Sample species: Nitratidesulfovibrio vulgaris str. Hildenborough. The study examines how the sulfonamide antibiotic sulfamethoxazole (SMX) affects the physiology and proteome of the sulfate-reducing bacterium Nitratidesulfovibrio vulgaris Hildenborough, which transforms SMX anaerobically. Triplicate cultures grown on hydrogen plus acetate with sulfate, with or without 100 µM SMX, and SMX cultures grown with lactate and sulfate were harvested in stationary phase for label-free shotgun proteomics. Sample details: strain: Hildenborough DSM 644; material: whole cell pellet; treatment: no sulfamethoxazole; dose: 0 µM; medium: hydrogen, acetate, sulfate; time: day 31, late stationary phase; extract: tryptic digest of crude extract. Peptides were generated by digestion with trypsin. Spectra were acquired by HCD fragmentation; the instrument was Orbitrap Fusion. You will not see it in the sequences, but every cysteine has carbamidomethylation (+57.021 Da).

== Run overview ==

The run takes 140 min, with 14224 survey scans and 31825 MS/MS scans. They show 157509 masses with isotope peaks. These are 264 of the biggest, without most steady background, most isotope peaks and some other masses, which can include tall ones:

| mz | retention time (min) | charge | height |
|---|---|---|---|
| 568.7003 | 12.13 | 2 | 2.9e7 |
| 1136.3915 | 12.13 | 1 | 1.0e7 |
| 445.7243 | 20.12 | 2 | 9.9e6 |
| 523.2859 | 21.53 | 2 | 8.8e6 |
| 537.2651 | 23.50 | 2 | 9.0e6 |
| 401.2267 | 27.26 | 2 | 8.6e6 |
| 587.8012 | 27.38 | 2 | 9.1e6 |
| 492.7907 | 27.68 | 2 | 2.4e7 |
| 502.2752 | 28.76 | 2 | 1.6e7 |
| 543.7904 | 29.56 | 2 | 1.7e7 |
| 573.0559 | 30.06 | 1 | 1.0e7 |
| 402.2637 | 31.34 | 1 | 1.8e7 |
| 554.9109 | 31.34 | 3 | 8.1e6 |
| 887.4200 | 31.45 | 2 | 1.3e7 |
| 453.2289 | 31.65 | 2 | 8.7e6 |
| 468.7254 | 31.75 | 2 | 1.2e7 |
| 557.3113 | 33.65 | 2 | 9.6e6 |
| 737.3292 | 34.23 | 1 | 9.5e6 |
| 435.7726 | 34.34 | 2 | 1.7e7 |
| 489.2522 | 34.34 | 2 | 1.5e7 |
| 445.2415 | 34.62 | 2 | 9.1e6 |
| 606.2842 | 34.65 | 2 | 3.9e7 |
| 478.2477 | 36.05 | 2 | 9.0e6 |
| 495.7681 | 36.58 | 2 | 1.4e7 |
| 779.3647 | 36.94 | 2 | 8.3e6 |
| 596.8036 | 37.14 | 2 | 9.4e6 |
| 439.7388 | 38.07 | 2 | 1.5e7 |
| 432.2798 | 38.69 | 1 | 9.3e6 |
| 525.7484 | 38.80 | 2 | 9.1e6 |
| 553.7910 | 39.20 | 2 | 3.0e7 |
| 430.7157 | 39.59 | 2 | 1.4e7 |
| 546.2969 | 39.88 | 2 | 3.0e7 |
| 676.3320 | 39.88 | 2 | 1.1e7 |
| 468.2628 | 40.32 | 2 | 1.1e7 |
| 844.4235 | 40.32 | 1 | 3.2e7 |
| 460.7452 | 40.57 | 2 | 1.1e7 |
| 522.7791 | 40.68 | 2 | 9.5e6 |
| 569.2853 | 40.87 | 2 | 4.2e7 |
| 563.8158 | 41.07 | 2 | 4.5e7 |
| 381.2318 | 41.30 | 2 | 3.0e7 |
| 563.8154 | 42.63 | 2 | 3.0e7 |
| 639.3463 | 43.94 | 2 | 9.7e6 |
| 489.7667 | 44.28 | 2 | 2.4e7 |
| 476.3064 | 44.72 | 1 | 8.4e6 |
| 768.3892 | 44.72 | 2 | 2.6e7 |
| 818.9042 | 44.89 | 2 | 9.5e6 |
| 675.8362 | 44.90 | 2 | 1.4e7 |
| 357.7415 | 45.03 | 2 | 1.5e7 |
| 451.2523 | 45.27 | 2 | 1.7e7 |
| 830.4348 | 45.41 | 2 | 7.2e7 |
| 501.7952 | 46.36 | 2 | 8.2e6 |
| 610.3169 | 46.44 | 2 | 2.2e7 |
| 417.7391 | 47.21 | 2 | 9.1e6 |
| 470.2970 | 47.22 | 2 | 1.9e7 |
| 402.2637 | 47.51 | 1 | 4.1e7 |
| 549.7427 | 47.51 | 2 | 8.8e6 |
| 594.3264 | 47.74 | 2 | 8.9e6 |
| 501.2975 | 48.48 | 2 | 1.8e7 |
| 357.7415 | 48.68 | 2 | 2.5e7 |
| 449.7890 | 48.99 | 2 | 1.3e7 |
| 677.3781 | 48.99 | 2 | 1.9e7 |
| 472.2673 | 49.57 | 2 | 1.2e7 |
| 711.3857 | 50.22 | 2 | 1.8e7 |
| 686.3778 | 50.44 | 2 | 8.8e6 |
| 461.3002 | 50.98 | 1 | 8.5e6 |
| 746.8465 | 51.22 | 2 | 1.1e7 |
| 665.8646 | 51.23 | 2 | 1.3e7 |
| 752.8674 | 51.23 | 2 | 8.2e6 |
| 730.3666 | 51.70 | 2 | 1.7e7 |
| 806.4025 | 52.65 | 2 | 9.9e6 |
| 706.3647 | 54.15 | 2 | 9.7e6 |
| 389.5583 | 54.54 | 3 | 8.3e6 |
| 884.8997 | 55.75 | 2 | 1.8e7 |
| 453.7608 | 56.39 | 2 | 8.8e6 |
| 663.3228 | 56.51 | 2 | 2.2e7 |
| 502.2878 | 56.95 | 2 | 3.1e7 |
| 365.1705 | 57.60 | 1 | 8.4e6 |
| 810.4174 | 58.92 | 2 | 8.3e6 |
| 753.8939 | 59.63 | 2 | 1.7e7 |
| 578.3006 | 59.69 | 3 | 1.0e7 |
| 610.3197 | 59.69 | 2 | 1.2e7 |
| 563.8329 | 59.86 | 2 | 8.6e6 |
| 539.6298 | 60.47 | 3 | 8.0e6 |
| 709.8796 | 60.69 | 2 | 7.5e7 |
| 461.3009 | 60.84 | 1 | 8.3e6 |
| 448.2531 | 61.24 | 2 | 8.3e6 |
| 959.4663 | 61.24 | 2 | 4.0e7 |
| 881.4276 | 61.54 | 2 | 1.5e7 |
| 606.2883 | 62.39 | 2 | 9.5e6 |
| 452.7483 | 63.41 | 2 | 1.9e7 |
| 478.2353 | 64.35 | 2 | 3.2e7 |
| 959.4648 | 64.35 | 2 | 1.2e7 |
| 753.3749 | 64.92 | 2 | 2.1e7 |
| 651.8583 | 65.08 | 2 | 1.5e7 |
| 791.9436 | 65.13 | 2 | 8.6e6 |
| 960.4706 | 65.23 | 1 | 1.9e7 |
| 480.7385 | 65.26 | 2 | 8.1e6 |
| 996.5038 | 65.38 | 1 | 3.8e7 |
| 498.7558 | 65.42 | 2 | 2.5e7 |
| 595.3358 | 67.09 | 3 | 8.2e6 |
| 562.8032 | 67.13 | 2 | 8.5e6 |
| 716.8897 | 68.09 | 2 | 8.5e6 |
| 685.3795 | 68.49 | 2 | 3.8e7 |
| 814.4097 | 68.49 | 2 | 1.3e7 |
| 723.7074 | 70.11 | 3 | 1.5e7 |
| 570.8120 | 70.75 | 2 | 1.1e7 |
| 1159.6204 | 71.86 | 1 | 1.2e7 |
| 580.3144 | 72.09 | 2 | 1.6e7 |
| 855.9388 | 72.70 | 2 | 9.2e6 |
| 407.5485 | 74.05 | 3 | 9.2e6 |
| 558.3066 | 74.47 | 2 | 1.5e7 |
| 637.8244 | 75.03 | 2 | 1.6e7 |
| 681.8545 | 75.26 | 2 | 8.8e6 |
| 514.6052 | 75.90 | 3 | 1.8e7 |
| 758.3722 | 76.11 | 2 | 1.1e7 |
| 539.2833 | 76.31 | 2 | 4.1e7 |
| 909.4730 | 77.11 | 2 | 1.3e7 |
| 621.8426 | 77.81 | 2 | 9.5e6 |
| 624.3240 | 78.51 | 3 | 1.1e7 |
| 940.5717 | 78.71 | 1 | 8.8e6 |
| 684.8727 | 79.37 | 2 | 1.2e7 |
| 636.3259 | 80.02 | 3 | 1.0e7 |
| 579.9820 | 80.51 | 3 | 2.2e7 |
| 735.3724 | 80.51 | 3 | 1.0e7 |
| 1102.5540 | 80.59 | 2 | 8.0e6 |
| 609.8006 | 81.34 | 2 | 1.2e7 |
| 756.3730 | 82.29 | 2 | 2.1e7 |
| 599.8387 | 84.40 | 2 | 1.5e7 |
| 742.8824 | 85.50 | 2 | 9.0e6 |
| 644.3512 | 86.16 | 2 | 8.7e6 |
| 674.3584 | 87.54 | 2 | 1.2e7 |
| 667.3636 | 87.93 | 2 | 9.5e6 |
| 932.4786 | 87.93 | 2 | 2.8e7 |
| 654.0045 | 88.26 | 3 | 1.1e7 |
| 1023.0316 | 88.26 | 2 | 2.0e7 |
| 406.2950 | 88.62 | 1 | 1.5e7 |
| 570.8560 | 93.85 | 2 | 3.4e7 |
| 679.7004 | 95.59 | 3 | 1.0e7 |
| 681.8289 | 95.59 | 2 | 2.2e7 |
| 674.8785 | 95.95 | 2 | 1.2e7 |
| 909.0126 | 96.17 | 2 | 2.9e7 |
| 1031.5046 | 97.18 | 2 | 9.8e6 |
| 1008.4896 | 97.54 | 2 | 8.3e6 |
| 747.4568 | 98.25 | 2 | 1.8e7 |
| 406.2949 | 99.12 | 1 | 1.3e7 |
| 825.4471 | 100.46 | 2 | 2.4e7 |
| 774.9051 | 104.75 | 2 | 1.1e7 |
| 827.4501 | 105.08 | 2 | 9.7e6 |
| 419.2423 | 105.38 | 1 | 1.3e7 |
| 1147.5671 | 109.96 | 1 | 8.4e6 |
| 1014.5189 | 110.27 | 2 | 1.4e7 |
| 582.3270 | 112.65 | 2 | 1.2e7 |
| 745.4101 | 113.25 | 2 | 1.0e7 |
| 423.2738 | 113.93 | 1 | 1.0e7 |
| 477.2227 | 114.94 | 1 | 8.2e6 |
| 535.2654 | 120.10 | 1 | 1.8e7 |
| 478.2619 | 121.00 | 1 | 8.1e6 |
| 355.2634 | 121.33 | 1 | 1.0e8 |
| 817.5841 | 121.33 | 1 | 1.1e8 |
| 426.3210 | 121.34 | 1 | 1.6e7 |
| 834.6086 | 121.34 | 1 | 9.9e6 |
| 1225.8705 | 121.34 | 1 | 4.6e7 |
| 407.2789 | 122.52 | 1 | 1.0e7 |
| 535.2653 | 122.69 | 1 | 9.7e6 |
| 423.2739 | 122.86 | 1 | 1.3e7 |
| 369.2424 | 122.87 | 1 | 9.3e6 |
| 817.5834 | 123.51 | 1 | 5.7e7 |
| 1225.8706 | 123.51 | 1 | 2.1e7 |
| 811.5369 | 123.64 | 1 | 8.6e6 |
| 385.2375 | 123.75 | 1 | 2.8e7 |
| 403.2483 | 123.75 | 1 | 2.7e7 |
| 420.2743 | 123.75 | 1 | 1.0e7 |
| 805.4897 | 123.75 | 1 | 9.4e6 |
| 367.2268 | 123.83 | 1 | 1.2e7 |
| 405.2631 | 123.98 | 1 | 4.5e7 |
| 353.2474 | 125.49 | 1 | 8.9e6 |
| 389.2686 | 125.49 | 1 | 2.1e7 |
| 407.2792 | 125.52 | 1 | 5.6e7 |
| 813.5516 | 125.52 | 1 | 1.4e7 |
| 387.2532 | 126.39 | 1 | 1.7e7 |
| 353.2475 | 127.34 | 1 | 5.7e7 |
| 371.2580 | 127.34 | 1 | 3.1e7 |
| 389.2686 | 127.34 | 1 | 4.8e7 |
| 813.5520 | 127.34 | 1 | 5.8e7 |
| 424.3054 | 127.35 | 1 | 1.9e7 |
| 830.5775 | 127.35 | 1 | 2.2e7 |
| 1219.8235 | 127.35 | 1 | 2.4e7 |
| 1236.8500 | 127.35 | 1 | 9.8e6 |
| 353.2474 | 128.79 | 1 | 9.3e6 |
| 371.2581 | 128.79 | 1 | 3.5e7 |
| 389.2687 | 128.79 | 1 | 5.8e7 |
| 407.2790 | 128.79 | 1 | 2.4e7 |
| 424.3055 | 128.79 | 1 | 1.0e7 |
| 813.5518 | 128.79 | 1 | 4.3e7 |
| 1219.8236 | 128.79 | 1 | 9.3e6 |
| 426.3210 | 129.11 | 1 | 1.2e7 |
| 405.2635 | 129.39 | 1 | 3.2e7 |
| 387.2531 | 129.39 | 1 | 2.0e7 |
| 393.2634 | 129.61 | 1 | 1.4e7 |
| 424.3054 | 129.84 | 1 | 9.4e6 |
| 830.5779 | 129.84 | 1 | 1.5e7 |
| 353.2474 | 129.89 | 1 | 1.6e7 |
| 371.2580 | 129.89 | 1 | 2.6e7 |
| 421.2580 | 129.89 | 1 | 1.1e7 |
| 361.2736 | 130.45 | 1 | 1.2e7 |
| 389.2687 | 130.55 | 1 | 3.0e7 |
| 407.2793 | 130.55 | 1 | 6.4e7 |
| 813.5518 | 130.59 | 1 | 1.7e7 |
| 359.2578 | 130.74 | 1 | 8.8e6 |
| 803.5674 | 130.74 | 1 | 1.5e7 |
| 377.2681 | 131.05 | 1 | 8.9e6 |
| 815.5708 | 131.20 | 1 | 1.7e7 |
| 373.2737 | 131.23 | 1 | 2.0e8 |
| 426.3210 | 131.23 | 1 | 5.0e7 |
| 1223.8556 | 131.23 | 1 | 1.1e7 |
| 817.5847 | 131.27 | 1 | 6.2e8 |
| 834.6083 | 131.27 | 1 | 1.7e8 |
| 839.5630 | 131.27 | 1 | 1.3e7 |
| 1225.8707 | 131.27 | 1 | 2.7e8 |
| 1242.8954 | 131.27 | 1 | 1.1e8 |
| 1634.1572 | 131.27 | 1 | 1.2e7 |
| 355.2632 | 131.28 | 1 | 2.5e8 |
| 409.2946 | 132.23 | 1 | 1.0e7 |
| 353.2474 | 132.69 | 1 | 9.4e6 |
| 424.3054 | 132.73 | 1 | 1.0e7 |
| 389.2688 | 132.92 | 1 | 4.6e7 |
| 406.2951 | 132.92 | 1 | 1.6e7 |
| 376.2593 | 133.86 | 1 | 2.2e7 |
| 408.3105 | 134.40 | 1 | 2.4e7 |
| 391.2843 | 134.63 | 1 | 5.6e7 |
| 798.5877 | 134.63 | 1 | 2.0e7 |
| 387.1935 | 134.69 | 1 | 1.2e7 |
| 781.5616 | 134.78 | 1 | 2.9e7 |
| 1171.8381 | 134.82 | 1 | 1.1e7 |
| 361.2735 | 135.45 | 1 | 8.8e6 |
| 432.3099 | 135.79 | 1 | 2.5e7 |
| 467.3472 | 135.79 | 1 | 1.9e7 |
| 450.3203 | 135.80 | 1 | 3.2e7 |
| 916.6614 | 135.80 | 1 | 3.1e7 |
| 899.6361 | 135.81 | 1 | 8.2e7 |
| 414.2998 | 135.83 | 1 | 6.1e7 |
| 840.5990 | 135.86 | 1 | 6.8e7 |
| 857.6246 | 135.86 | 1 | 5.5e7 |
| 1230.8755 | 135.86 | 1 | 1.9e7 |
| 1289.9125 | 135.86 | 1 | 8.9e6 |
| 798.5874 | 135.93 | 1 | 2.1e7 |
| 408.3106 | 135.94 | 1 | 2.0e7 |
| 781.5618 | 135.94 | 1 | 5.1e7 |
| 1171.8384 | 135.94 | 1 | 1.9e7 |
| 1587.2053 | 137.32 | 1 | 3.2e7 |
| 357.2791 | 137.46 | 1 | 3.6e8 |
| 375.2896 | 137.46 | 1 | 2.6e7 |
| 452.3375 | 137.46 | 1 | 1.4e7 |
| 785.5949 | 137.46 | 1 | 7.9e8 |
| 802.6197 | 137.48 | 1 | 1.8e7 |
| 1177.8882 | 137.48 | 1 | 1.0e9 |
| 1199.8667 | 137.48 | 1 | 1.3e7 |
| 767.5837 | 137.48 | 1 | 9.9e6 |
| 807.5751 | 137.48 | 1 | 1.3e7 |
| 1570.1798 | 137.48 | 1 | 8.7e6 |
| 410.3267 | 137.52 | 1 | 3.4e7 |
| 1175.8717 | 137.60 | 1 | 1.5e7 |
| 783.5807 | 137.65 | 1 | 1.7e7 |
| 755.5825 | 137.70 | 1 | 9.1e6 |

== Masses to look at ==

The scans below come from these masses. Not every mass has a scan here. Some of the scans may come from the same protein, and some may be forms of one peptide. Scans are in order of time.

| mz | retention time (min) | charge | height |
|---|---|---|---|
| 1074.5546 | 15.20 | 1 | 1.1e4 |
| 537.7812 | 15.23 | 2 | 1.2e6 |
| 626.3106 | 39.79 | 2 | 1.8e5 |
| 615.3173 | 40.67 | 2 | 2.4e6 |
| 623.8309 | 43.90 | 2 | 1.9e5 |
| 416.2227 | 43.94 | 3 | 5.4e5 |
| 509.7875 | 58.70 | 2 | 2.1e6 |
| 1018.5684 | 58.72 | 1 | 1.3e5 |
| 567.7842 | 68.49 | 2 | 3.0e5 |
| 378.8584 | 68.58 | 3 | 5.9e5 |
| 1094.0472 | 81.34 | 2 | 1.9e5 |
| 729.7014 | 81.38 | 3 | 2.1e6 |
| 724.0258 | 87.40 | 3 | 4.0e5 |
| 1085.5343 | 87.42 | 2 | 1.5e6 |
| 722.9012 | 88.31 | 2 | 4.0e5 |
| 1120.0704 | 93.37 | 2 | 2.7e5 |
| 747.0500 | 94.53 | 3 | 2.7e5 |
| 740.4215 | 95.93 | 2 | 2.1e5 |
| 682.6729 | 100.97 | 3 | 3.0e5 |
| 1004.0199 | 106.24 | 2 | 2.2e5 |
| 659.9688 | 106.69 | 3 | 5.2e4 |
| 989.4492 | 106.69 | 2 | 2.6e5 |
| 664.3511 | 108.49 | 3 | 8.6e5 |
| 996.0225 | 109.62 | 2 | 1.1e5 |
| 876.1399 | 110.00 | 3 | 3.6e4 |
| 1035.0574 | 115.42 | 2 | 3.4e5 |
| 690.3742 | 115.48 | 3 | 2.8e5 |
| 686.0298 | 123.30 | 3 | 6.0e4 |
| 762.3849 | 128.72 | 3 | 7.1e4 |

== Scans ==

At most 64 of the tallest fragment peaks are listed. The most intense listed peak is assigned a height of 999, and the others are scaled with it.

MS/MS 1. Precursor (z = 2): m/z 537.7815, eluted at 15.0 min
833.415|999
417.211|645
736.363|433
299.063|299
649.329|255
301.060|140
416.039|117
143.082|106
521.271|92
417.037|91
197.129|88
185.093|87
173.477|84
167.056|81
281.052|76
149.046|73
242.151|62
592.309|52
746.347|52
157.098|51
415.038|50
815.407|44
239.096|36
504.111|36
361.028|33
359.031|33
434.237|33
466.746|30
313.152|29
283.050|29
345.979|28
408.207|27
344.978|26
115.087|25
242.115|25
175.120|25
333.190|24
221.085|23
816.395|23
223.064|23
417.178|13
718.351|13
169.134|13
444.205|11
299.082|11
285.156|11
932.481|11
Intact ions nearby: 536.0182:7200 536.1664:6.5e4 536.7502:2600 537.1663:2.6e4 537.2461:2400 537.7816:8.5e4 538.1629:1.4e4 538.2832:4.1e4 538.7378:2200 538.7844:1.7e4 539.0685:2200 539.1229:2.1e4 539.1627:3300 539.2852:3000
Best match: AAVPSGASTGTR - 99%
Fragment assignments: {"175.120": "y1", "333.190": "y3", "434.237": "y4", "521.271": "y5", "592.309": "y6", "649.329": "y7", "736.363": "y8", "833.415": "y9", "417.211": "y9^2", "932.481": "y10", "466.746": "y10^2", "143.082": "b2", "242.151": "b3", "718.351": "y8-H2O", "815.407": "y9-H2O", "816.395": "y9-NH3", "408.207": "y9-H2O^2", "115.087": "a2", "157.098": "internal PS-CO", "169.134": "internal VP-CO", "185.093": "internal PS", "197.129": "internal VP", "242.115": "internal PSG", "313.152": "internal PSGA"}

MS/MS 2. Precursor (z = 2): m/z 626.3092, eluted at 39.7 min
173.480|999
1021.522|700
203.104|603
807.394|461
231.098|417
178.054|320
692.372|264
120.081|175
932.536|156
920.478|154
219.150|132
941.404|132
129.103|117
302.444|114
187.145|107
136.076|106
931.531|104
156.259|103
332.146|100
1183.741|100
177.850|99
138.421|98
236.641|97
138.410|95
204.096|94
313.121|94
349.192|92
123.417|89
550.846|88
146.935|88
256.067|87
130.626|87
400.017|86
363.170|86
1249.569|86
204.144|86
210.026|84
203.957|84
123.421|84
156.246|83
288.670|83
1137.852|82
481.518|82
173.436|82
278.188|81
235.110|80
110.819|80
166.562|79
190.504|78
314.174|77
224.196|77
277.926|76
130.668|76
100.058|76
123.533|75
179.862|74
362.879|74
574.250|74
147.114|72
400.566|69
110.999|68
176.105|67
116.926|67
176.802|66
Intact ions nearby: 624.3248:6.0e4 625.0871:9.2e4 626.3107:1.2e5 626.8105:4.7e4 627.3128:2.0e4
Best match: TETLDTIEMAK - 99%
Fragment assignments: {"147.114": "y1", "349.192": "y3", "692.372": "y6", "807.394": "y7", "920.478": "y8", "1021.522": "y9", "231.098": "b2", "332.146": "b3", "129.103": "y1-H2O", "203.104": "a2"}

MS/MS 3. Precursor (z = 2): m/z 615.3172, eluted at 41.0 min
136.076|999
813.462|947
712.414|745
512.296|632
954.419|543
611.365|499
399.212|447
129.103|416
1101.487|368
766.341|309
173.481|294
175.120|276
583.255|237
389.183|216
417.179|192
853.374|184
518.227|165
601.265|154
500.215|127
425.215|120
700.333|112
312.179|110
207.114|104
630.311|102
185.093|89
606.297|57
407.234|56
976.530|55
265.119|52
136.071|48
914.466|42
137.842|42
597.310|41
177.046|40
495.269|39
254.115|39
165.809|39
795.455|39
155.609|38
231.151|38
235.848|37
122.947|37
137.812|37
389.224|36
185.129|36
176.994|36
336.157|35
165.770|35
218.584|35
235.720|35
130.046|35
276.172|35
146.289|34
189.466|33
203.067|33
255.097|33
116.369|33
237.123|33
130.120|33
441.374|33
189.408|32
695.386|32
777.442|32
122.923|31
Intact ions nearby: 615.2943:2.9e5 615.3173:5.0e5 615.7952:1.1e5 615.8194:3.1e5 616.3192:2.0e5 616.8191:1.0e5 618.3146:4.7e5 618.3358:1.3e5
Best match: [Gln->pyro-Glu]-QAAYTTVISHR - 99%
Fragment assignments: {"175.120": "y1", "312.179": "y2", "399.212": "y3", "512.296": "y4", "611.365": "y5", "712.414": "y6", "813.462": "y7", "407.234": "y7^2", "976.530": "y8", "254.115": "b3", "417.179": "b4", "518.227": "b5", "495.269": "y4-NH3", "695.386": "y6-NH3", "795.455": "y7-H2O", "500.215": "b5-H2O", "601.265": "b6-H2O", "700.333": "b7-H2O", "389.183": "a4", "237.123": "internal YT-CO", "265.119": "internal YT", "336.157": "internal AYT", "136.076": "Imm-Y"}

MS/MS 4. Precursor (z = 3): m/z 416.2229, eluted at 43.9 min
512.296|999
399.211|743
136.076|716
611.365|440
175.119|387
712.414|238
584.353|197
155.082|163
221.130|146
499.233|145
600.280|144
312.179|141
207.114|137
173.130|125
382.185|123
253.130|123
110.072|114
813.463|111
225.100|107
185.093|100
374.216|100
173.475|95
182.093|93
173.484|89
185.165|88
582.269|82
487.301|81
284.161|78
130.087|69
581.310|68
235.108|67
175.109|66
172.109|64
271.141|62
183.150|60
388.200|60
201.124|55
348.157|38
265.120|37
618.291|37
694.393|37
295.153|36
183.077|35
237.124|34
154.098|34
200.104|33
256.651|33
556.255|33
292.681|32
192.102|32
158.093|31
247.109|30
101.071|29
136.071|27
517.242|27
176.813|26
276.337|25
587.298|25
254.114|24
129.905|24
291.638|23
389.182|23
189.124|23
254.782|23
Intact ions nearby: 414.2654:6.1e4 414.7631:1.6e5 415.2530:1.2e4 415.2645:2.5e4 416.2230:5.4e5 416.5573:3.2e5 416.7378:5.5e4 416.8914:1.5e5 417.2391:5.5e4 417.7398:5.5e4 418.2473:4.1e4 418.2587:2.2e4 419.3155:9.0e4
Compared with scan 3, the neutral mass is about 17.03 Da heavier. The peaks in common include that scan's y1, y2, y3, y4, y5, y6 and y7. Moved by the same mass: that scan's b3 to 271.141.
Best match: QAAYTTVISHR - 99%
Fragment assignments: {"175.119": "y1", "312.179": "y2", "399.211": "y3", "512.296": "y4", "256.651": "y4^2", "611.365": "y5", "712.414": "y6", "813.463": "y7", "200.104": "b2", "271.141": "b3", "158.093": "y1-NH3", "295.153": "y2-NH3", "382.185": "y3-NH3", "182.093": "b2-H2O", "183.077": "b2-NH3", "253.130": "b3-H2O", "254.114": "b3-NH3", "517.242": "b5-H2O", "618.291": "b6-H2O", "101.071": "a1", "172.109": "a2", "173.130": "internal TV-CO", "201.124": "internal TV", "207.114": "internal AY-CO", "225.100": "internal SH", "235.108": "internal AY", "237.124": "internal YT-CO", "247.109": "internal YT-H2O", "265.120": "internal YT", "110.072": "Imm-H", "136.076": "Imm-Y"}

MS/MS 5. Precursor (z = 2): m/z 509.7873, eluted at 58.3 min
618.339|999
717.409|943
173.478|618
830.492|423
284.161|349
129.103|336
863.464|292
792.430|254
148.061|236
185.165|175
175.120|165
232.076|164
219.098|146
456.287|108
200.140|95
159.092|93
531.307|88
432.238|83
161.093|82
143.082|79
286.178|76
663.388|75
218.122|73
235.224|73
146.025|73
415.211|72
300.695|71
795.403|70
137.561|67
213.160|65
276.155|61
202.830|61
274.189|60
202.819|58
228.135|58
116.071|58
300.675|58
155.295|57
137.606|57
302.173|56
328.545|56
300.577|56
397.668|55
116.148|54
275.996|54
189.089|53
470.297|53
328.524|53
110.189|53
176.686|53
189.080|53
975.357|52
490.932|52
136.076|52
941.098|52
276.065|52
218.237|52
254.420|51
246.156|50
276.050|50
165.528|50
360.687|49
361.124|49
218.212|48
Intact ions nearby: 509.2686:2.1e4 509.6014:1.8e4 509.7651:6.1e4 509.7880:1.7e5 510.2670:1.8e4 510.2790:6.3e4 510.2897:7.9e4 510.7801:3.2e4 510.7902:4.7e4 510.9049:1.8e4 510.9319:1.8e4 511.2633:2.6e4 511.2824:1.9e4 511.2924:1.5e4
Best match: STIVSVWAR - 99%
Fragment assignments: {"175.120": "y1", "246.156": "y2", "432.238": "y3", "531.307": "y4", "618.339": "y5", "717.409": "y6", "830.492": "y7", "189.089": "b2", "302.173": "b3", "415.211": "y3-NH3", "284.161": "b3-H2O", "161.093": "a2", "185.165": "internal IV-CO", "213.160": "internal IV", "286.178": "internal VSV", "159.092": "Imm-W"}

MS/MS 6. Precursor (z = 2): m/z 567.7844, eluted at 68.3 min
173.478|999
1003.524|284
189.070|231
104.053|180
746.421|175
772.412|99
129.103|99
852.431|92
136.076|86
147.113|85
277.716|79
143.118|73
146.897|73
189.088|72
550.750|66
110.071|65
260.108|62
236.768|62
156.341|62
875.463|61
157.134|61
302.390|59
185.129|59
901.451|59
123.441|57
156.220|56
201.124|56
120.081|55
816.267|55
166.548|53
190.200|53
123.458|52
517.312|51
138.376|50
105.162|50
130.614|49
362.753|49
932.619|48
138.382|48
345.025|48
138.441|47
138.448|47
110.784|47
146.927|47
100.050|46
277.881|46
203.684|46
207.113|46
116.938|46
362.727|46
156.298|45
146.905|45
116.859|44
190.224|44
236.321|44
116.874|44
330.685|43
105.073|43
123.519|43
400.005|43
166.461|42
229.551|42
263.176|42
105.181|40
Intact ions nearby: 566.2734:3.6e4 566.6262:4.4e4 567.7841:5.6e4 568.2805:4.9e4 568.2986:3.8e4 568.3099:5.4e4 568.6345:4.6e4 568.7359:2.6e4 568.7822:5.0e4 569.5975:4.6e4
Best match: MGAETFHTLK - 99%
Fragment assignments: {"147.113": "y1", "746.421": "y6", "875.463": "y7", "1003.524": "y9", "189.070": "b2", "260.108": "b3", "129.103": "y1-H2O", "104.053": "Imm-M", "110.071": "Imm-H", "120.081": "Imm-F"}

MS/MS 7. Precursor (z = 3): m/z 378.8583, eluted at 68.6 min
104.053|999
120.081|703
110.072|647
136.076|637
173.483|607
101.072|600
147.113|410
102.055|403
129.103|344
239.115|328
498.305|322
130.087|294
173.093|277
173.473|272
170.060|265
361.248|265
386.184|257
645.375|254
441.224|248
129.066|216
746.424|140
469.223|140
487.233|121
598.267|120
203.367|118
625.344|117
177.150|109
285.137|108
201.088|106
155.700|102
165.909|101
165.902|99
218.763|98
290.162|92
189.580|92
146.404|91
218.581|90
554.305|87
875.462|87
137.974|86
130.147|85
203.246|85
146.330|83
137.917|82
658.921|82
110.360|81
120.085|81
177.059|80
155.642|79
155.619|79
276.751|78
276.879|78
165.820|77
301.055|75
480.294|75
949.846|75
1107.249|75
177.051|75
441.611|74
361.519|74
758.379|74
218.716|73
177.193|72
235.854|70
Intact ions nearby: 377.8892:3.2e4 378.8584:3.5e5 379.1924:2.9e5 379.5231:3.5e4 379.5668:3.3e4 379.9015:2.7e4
Same neutral mass as scan 6, at another charge and at about the same time. Shared peaks include scan 6's y1, y6 and y7.
Best match: MGAETFHTLK - 99%
Fragment assignments: {"147.113": "y1", "361.248": "y3", "498.305": "y4", "645.375": "y5", "746.424": "y6", "875.462": "y7", "129.103": "y1-H2O", "130.087": "y1-NH3", "480.294": "y4-H2O", "386.184": "internal TFH", "487.233": "internal TFHT", "102.055": "Imm-E", "104.053": "Imm-M", "110.072": "Imm-H", "120.081": "Imm-F"}

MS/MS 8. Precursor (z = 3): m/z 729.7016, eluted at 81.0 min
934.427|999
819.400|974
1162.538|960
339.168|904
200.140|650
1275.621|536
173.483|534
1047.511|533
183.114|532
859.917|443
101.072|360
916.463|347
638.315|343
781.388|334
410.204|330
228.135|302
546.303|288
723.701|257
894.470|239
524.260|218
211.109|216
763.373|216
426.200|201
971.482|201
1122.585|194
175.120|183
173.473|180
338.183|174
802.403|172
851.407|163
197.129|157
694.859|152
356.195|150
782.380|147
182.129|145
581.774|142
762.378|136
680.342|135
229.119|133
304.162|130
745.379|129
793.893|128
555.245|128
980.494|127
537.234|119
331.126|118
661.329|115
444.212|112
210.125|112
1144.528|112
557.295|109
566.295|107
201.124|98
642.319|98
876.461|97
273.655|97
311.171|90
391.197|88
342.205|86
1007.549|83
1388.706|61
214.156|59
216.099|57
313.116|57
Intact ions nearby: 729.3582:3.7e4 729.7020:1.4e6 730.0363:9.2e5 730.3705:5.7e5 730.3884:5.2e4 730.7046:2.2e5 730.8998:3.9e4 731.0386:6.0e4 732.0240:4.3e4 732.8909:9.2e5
Best match: QVQLDNTLLDLDGTDNKER - 99%
Fragment assignments: {"175.120": "y1", "304.162": "y2", "546.303": "y4", "273.655": "y4^2", "661.329": "y5", "762.378": "y6", "819.400": "y7", "410.204": "y7^2", "934.427": "y8", "1047.511": "y9", "524.260": "y9^2", "1162.538": "y10", "581.774": "y10^2", "1275.621": "y11", "638.315": "y11^2", "1388.706": "y12", "694.859": "y12^2", "745.379": "y13^2", "802.403": "y14^2", "859.917": "y15^2", "916.463": "y16^2", "980.494": "y17^2", "228.135": "b2", "356.195": "b3", "1144.528": "y10-H2O", "793.893": "y14-NH3^2", "851.407": "y15-NH3^2", "971.482": "y17-H2O^2", "210.125": "b2-H2O", "211.109": "b2-NH3", "338.183": "b3-H2O", "339.168": "b3-NH3", "566.295": "b5-H2O", "680.342": "b6-H2O", "781.388": "b7-H2O", "894.470": "b8-H2O", "1007.549": "b9-H2O", "1122.585": "b10-H2O", "101.072": "a1", "200.140": "a2", "723.701": "prec-H2O^3", "201.124": "internal LD-CO", "216.099": "internal NT", "229.119": "internal LD", "313.116": "internal DNT-H2O", "331.126": "internal DNT", "342.205": "internal LLD", "444.212": "internal LDNT"}

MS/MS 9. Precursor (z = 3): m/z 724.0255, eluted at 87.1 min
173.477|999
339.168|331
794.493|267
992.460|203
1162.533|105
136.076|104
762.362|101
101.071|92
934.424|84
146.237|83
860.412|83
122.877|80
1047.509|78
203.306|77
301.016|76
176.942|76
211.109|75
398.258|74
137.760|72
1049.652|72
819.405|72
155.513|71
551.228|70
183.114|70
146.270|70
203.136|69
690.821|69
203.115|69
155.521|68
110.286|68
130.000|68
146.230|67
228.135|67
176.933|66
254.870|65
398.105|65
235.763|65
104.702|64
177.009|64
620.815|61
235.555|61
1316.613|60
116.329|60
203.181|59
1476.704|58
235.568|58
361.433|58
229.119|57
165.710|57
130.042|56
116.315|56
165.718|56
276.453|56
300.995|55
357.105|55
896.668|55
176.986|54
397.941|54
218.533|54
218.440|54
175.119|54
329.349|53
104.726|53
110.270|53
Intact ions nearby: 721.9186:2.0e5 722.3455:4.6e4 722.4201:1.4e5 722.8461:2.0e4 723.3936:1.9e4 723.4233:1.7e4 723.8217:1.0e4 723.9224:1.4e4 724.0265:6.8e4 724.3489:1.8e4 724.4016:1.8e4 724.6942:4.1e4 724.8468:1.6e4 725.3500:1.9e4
Compared with scan 8, the neutral mass is about 17.03 Da lighter. Recurring here: that scan's y1, y7, y8, y9 and y10. Moved by the same mass: that scan's b2 to 211.109, b3 to 339.168.
Best match: [Gln->pyro-Glu]-QVQLDNTLLDLDGTDNKER - 90%
Fragment assignments: {"175.119": "y1", "819.405": "y7", "934.424": "y8", "1047.509": "y9", "1162.533": "y10", "211.109": "b2", "339.168": "b3", "183.114": "a2", "101.071": "Imm-Q"}

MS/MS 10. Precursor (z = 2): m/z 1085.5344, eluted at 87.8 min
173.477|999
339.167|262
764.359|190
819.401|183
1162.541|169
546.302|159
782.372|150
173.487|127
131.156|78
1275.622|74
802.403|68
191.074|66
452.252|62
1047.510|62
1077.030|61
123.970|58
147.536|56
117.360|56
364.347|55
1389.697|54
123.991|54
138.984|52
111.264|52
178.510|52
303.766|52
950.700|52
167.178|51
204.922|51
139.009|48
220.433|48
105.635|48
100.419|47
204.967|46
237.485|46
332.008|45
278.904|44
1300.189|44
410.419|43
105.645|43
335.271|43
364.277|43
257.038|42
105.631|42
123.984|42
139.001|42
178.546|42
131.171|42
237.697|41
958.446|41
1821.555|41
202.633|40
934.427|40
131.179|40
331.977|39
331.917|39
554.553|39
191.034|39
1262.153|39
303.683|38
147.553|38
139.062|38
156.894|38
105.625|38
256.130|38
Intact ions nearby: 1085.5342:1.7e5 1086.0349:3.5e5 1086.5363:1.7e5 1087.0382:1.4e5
The same neutral mass as scan 9, at another charge. Recurring here: that scan's b3, y7, y8, y9 and y10.
Best match: [Gln->pyro-Glu]-QVQLDNTLLDLDGTDNKER - 99%
Fragment assignments: {"546.302": "y4", "819.401": "y7", "934.427": "y8", "1047.510": "y9", "1162.541": "y10", "1275.622": "y11", "802.403": "y14^2", "339.167": "b3", "452.252": "b4", "782.372": "b7", "764.359": "b7-H2O", "1077.030": "prec-NH3^2"}

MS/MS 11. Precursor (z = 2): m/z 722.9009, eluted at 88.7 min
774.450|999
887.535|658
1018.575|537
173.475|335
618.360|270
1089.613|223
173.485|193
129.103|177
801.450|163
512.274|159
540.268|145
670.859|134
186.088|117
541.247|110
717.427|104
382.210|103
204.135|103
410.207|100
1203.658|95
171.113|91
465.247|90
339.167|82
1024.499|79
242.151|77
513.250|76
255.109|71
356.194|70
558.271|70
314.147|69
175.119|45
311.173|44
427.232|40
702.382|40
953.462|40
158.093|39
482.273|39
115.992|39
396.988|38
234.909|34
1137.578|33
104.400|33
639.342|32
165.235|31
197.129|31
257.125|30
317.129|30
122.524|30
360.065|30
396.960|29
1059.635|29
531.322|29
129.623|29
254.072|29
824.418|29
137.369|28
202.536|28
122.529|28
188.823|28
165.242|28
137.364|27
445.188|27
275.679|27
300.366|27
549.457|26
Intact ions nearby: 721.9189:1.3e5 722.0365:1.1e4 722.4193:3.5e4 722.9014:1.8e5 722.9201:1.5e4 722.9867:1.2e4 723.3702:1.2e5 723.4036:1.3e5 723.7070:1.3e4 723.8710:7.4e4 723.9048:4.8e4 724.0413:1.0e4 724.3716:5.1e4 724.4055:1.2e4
Best match: LGANAMLGVSLATAR - 99%
Fragment assignments: {"175.119": "y1", "531.322": "y5", "618.360": "y6", "717.427": "y7", "774.450": "y8", "887.535": "y9", "1018.575": "y10", "1089.613": "y11", "1203.658": "y12", "171.113": "b2", "242.151": "b3", "356.194": "b4", "427.232": "b5", "558.271": "b6", "158.093": "y1-NH3", "339.167": "b4-NH3", "410.207": "b5-NH3", "541.247": "b6-NH3", "186.088": "internal AN", "257.125": "internal ANA", "314.147": "internal GANA", "317.129": "internal NAM"}

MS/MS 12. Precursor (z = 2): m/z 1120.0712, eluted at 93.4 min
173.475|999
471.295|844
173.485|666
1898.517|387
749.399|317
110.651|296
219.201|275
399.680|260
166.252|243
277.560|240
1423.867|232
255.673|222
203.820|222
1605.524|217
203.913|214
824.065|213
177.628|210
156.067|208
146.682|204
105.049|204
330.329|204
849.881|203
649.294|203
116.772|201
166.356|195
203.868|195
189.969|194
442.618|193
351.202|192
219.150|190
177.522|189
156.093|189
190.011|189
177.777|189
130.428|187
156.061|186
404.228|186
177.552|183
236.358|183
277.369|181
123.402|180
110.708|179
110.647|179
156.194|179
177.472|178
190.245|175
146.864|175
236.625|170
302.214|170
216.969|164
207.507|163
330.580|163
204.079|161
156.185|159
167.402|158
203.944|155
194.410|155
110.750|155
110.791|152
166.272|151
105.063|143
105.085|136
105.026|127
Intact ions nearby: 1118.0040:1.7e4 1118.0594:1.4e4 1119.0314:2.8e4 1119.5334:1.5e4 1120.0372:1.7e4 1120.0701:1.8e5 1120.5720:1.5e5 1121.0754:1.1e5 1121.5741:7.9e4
Best match: ALLAADGHVTSVGDEGGFAPNLK - 60%
Fragment assignments: {"471.295": "y4", "749.399": "b8"}

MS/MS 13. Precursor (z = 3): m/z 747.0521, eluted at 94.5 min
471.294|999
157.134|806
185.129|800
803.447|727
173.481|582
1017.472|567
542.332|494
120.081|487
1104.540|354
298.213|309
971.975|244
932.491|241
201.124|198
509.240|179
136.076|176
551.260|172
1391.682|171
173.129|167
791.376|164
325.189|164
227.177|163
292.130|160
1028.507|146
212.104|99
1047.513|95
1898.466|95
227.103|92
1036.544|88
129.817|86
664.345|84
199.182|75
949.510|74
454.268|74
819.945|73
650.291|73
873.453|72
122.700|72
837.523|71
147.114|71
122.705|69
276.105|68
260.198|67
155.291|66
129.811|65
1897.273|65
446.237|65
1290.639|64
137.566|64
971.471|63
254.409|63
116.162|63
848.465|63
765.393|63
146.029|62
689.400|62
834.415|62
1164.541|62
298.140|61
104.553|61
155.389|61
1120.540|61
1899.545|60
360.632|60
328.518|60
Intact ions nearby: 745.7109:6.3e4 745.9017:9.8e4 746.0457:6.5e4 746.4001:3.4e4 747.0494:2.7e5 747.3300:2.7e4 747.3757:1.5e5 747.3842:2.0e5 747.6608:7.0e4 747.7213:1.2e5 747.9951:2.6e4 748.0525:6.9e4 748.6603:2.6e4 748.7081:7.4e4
Best match: ALLAADGHVTSVGDEGGFAPNLK - 99%
Fragment assignments: {"147.114": "y1", "260.198": "y2", "471.294": "y4", "542.332": "y5", "689.400": "y6", "803.447": "y8", "932.491": "y9", "1047.513": "y10", "1104.540": "y11", "1290.639": "y13", "1391.682": "y14", "971.471": "y20^2", "185.129": "b2", "298.213": "b3", "848.465": "b9", "949.510": "b10", "1036.544": "b11", "454.268": "y4-NH3", "834.415": "y17-NH3^2", "157.134": "a2", "173.129": "internal VT-CO", "199.182": "internal LL-CO", "201.124": "internal VT", "212.104": "internal PN", "227.177": "internal LL", "325.189": "internal PNL", "120.081": "Imm-F"}

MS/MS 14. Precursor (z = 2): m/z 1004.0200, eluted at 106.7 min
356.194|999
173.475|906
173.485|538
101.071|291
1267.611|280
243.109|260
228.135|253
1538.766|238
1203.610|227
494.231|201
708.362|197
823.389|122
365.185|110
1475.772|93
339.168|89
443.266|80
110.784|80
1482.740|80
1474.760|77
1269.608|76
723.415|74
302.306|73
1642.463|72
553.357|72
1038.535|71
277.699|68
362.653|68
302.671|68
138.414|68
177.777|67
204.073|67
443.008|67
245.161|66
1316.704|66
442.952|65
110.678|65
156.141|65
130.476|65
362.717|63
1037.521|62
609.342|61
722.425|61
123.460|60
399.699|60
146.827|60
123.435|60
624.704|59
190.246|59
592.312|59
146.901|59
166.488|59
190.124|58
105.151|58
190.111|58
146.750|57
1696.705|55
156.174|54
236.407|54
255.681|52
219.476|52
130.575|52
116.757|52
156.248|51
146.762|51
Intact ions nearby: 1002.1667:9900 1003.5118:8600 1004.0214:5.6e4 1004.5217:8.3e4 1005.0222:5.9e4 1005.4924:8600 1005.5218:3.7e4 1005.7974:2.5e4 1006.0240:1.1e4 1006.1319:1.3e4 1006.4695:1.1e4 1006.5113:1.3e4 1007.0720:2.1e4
Best match: LNQIGTLTETLDTIEM[Oxidation]AK - 99%
Fragment assignments: {"365.185": "y3", "494.231": "y4", "708.362": "y6", "823.389": "y7", "1037.521": "y9", "1267.611": "y11", "1538.766": "y14", "228.135": "b2", "356.194": "b3", "1203.610": "y11-CH4SO", "1316.704": "y12-CH4SO", "1474.760": "y14-CH4SO", "339.168": "b3-NH3", "609.342": "b6-H2O", "722.425": "b7-H2O", "101.071": "Imm-Q", "1475.772": "y14-CH4SO iso1"}

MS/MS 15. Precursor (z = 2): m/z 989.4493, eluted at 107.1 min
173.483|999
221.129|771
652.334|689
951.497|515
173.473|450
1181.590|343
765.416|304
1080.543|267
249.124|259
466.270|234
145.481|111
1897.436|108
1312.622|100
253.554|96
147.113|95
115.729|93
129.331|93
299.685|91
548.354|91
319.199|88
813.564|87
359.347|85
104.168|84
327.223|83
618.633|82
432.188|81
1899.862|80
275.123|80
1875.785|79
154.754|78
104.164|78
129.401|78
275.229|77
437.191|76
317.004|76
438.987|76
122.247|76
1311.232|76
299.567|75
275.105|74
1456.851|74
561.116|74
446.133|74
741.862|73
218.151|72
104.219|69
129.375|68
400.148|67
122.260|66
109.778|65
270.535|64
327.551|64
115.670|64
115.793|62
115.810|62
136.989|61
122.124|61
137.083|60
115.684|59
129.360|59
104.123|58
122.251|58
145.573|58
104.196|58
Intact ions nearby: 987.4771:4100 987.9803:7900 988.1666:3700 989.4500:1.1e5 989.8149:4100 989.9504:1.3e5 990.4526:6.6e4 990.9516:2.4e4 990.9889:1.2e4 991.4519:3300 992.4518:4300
Best match: TFSNSEMTEWLGEFTAK - 99%
Fragment assignments: {"147.113": "y1", "218.151": "y2", "319.199": "y3", "466.270": "y4", "652.334": "y6", "765.416": "y7", "951.497": "y8", "1080.543": "y9", "1181.590": "y10", "1312.622": "y11", "249.124": "b2", "432.188": "b4-H2O", "221.129": "a2"}

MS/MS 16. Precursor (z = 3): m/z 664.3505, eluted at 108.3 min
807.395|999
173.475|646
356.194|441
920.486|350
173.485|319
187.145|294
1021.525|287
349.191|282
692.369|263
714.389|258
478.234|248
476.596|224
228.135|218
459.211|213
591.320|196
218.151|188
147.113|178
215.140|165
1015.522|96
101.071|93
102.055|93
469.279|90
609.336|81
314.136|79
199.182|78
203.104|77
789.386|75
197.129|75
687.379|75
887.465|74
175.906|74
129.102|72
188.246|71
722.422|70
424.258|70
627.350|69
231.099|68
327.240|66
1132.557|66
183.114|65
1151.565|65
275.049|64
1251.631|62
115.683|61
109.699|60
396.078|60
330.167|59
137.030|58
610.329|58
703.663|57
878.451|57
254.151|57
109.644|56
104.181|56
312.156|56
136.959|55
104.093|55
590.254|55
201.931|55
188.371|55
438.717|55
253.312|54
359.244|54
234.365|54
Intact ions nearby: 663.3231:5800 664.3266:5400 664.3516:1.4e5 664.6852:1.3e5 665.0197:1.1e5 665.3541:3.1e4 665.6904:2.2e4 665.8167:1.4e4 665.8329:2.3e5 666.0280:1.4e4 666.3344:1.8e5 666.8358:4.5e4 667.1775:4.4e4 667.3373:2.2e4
Compared with scan 14, this peptide measures about 16.00 Da lighter. Shared peaks include scan 14's b2 and b3. Shifted by that mass: that scan's y3 to 349.191, y4 to 478.234, y6 to 692.369, y7 to 807.395, y9 to 1021.525.
Best match: LNQIGTLTETLDTIEMAK - 99%
Fragment assignments: {"147.113": "y1", "218.151": "y2", "349.191": "y3", "478.234": "y4", "591.320": "y5", "692.369": "y6", "807.395": "y7", "920.486": "y8", "1021.525": "y9", "1251.631": "y11", "228.135": "b2", "356.194": "b3", "469.279": "b4", "627.350": "b6", "129.102": "y1-H2O", "789.386": "y7-H2O", "1132.557": "y10-H2O", "609.336": "b6-H2O", "610.329": "b6-NH3", "722.422": "b7-H2O", "187.145": "internal TL-CO", "197.129": "internal TL-H2O", "203.104": "internal TE-CO", "215.140": "internal TL", "231.099": "internal TE", "312.156": "internal TLD-H2O", "330.167": "internal TLD", "459.211": "internal ETLD", "101.071": "Imm-Q", "102.055": "Imm-E"}

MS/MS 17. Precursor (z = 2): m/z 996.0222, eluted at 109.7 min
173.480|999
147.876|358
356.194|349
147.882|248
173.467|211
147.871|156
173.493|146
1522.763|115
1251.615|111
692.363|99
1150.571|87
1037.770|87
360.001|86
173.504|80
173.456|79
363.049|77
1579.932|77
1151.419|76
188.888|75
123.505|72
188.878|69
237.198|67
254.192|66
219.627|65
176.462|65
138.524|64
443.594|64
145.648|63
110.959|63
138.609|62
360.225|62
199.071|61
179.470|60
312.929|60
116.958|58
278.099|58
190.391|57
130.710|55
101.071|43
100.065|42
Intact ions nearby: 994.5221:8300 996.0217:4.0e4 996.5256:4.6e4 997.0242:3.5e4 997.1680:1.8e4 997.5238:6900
Same neutral mass as scan 16, at another charge. Recurring here: scan 16's b3, y6 and y11.
Best match: LNQIGTLTETLDTIEMAK - 90%
Fragment assignments: {"692.363": "y6", "1150.571": "y10", "1251.615": "y11", "1522.763": "y14", "356.194": "b3", "101.071": "Imm-Q"}

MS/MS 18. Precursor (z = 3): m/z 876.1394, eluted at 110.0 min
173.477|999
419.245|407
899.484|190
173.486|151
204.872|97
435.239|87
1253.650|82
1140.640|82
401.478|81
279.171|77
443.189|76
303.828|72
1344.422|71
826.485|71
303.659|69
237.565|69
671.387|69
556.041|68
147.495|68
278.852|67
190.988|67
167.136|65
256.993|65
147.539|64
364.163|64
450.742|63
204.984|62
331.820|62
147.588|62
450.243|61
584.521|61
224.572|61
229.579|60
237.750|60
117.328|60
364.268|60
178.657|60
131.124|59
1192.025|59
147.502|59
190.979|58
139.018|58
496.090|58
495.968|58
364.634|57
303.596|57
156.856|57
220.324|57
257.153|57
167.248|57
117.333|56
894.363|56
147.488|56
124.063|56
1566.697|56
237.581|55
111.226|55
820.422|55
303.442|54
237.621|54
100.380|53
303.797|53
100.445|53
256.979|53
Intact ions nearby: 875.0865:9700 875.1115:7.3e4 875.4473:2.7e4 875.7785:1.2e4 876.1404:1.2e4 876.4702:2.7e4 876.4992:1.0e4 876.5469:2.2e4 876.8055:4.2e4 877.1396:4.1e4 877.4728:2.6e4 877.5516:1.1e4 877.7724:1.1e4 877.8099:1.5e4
Best match: no peptide assigned

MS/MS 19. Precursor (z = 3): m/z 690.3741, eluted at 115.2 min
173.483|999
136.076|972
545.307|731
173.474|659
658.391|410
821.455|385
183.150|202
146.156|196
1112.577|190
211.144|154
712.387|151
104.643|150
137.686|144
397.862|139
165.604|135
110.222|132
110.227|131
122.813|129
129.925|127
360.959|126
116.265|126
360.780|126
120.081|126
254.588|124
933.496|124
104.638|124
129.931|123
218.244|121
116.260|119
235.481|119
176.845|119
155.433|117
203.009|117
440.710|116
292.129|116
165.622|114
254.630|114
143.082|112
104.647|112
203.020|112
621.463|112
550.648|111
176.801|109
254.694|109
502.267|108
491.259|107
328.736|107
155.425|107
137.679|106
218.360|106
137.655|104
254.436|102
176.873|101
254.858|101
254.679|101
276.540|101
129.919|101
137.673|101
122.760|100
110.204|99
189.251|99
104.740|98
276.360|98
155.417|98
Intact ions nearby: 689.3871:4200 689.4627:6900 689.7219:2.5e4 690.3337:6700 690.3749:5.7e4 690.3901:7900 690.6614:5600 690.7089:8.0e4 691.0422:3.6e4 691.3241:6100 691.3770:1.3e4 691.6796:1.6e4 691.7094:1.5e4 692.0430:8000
Best match: AASSFLGLPLYQYLGGVNAK - 90%
Fragment assignments: {"545.307": "y6", "658.391": "y7", "821.455": "y8", "1112.577": "y10", "143.082": "b2", "502.267": "internal PLYQ", "120.081": "Imm-F", "136.076": "Imm-Y"}

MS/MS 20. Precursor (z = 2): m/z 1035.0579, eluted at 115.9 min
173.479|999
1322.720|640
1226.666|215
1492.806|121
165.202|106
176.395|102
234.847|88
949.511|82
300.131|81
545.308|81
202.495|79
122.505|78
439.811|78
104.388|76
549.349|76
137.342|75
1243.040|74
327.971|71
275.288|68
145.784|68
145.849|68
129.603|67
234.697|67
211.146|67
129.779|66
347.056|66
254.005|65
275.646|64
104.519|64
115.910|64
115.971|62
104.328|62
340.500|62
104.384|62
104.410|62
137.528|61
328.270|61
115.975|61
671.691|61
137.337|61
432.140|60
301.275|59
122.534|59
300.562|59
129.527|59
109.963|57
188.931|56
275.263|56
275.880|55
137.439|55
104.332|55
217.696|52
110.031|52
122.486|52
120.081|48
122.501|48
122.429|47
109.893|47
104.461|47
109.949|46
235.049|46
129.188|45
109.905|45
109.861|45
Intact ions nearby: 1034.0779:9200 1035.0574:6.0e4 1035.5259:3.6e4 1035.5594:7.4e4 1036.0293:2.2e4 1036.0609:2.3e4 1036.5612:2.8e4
Best match: AASSFLGLPLYQYLGGVNAK - 60%
Fragment assignments: {"545.308": "y6", "949.511": "y9", "1322.720": "y12", "1492.806": "y14", "120.081": "Imm-F"}

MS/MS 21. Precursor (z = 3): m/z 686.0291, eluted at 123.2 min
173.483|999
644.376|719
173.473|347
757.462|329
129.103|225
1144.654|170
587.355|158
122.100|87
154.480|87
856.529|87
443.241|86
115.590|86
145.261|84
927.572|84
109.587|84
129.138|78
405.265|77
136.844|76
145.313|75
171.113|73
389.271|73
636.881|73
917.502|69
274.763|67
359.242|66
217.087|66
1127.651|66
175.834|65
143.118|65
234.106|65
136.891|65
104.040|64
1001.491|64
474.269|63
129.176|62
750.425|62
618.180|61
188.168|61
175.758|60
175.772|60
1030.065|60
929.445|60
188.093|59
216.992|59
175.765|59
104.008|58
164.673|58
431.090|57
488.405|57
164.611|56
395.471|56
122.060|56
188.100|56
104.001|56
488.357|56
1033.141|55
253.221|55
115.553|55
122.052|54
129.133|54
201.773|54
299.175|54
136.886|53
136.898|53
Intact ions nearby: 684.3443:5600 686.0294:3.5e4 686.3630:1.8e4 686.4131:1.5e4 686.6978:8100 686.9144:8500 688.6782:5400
Best match: AVDNVMGEIAEAVIGLDALR - 90%
Fragment assignments: {"359.242": "y3", "474.269": "y4", "587.355": "y5", "644.376": "y6", "757.462": "y7", "856.529": "y8", "927.572": "y9", "1127.651": "y11", "171.113": "b2", "929.445": "b9", "143.118": "a2"}

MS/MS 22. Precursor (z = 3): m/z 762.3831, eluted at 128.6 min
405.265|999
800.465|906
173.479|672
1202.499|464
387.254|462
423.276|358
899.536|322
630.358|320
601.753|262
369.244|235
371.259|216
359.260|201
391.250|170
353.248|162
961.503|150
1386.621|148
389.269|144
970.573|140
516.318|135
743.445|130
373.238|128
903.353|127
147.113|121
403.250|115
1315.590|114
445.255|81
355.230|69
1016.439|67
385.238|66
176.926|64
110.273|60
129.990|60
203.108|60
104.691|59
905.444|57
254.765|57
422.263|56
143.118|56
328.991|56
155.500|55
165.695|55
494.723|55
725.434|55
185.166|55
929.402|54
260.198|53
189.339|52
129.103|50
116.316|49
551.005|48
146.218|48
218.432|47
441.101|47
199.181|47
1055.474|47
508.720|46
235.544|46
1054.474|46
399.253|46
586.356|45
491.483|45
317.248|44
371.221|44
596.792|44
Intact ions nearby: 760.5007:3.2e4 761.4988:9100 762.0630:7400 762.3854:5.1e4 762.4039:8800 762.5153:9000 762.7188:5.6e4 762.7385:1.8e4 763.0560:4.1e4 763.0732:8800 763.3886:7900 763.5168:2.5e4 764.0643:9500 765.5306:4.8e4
Best match: SGETEDHFIADLAVGLNAGQIK - 99%
Fragment assignments: {"147.113": "y1", "260.198": "y2", "516.318": "y5", "630.358": "y6", "743.445": "y7", "800.465": "y8", "899.536": "y9", "970.573": "y10", "903.353": "b8", "1016.439": "b9", "508.720": "b9^2", "1202.499": "b11", "601.753": "b11^2", "1315.590": "b12", "1386.621": "b13", "129.103": "y1-H2O"}

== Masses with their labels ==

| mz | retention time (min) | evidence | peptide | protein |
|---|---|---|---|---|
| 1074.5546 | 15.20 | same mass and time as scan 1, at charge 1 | AAVPSGASTGTR | eno |
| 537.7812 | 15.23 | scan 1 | AAVPSGASTGTR | eno |
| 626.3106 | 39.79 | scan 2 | TETLDTIEMAK | eno |
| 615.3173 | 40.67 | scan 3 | [Gln->pyro-Glu]-QAAYTTVISHR | eno |
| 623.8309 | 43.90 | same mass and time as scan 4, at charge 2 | QAAYTTVISHR | eno |
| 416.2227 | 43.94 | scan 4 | QAAYTTVISHR | eno |
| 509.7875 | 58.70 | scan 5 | STIVSVWAR | eno |
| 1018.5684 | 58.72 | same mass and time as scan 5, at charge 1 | STIVSVWAR | eno |
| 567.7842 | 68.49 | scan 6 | MGAETFHTLK | eno |
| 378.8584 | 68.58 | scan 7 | MGAETFHTLK | eno |
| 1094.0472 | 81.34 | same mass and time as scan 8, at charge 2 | QVQLDNTLLDLDGTDNKER | eno |
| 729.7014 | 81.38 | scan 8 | QVQLDNTLLDLDGTDNKER | eno |
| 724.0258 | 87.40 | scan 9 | [Gln->pyro-Glu]-QVQLDNTLLDLDGTDNKER | eno |
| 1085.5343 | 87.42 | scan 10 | [Gln->pyro-Glu]-QVQLDNTLLDLDGTDNKER | eno |
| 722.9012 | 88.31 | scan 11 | LGANAMLGVSLATAR | eno |
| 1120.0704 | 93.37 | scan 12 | ALLAADGHVTSVGDEGGFAPNLK (uncertain) | eno, if the peptide is right |
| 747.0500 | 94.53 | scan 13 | ALLAADGHVTSVGDEGGFAPNLK | eno |
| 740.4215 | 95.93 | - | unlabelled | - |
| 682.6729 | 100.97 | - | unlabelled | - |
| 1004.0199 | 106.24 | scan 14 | LNQIGTLTETLDTIEM[Oxidation]AK | eno |
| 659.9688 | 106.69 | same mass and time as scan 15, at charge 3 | TFSNSEMTEWLGEFTAK | eno |
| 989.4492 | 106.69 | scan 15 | TFSNSEMTEWLGEFTAK | eno |
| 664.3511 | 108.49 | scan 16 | LNQIGTLTETLDTIEMAK | eno |
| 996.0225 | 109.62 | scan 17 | LNQIGTLTETLDTIEMAK | eno |
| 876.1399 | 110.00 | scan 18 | unlabelled | - |
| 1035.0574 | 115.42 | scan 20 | AASSFLGLPLYQYLGGVNAK (uncertain) | eno, if the peptide is right |
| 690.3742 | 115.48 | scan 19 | AASSFLGLPLYQYLGGVNAK | eno |
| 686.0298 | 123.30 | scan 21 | AVDNVMGEIAEAVIGLDALR | eno |
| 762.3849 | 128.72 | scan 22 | SGETEDHFIADLAVGLNAGQIK | eno |

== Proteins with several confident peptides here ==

- Scans 1, 2, 3, 4, 5, 6, 7, 8, 9, 10, 11, 13, 14, 15, 16, 17, 19, 21 and 22: 13 peptides of Enolase (eno, Q72F92). These scans cover residues 2-10, 35-46, 67-140, 181-213, 262-278 and 338-388 of its 437 residues. Scans 12 and 20 may belong here too.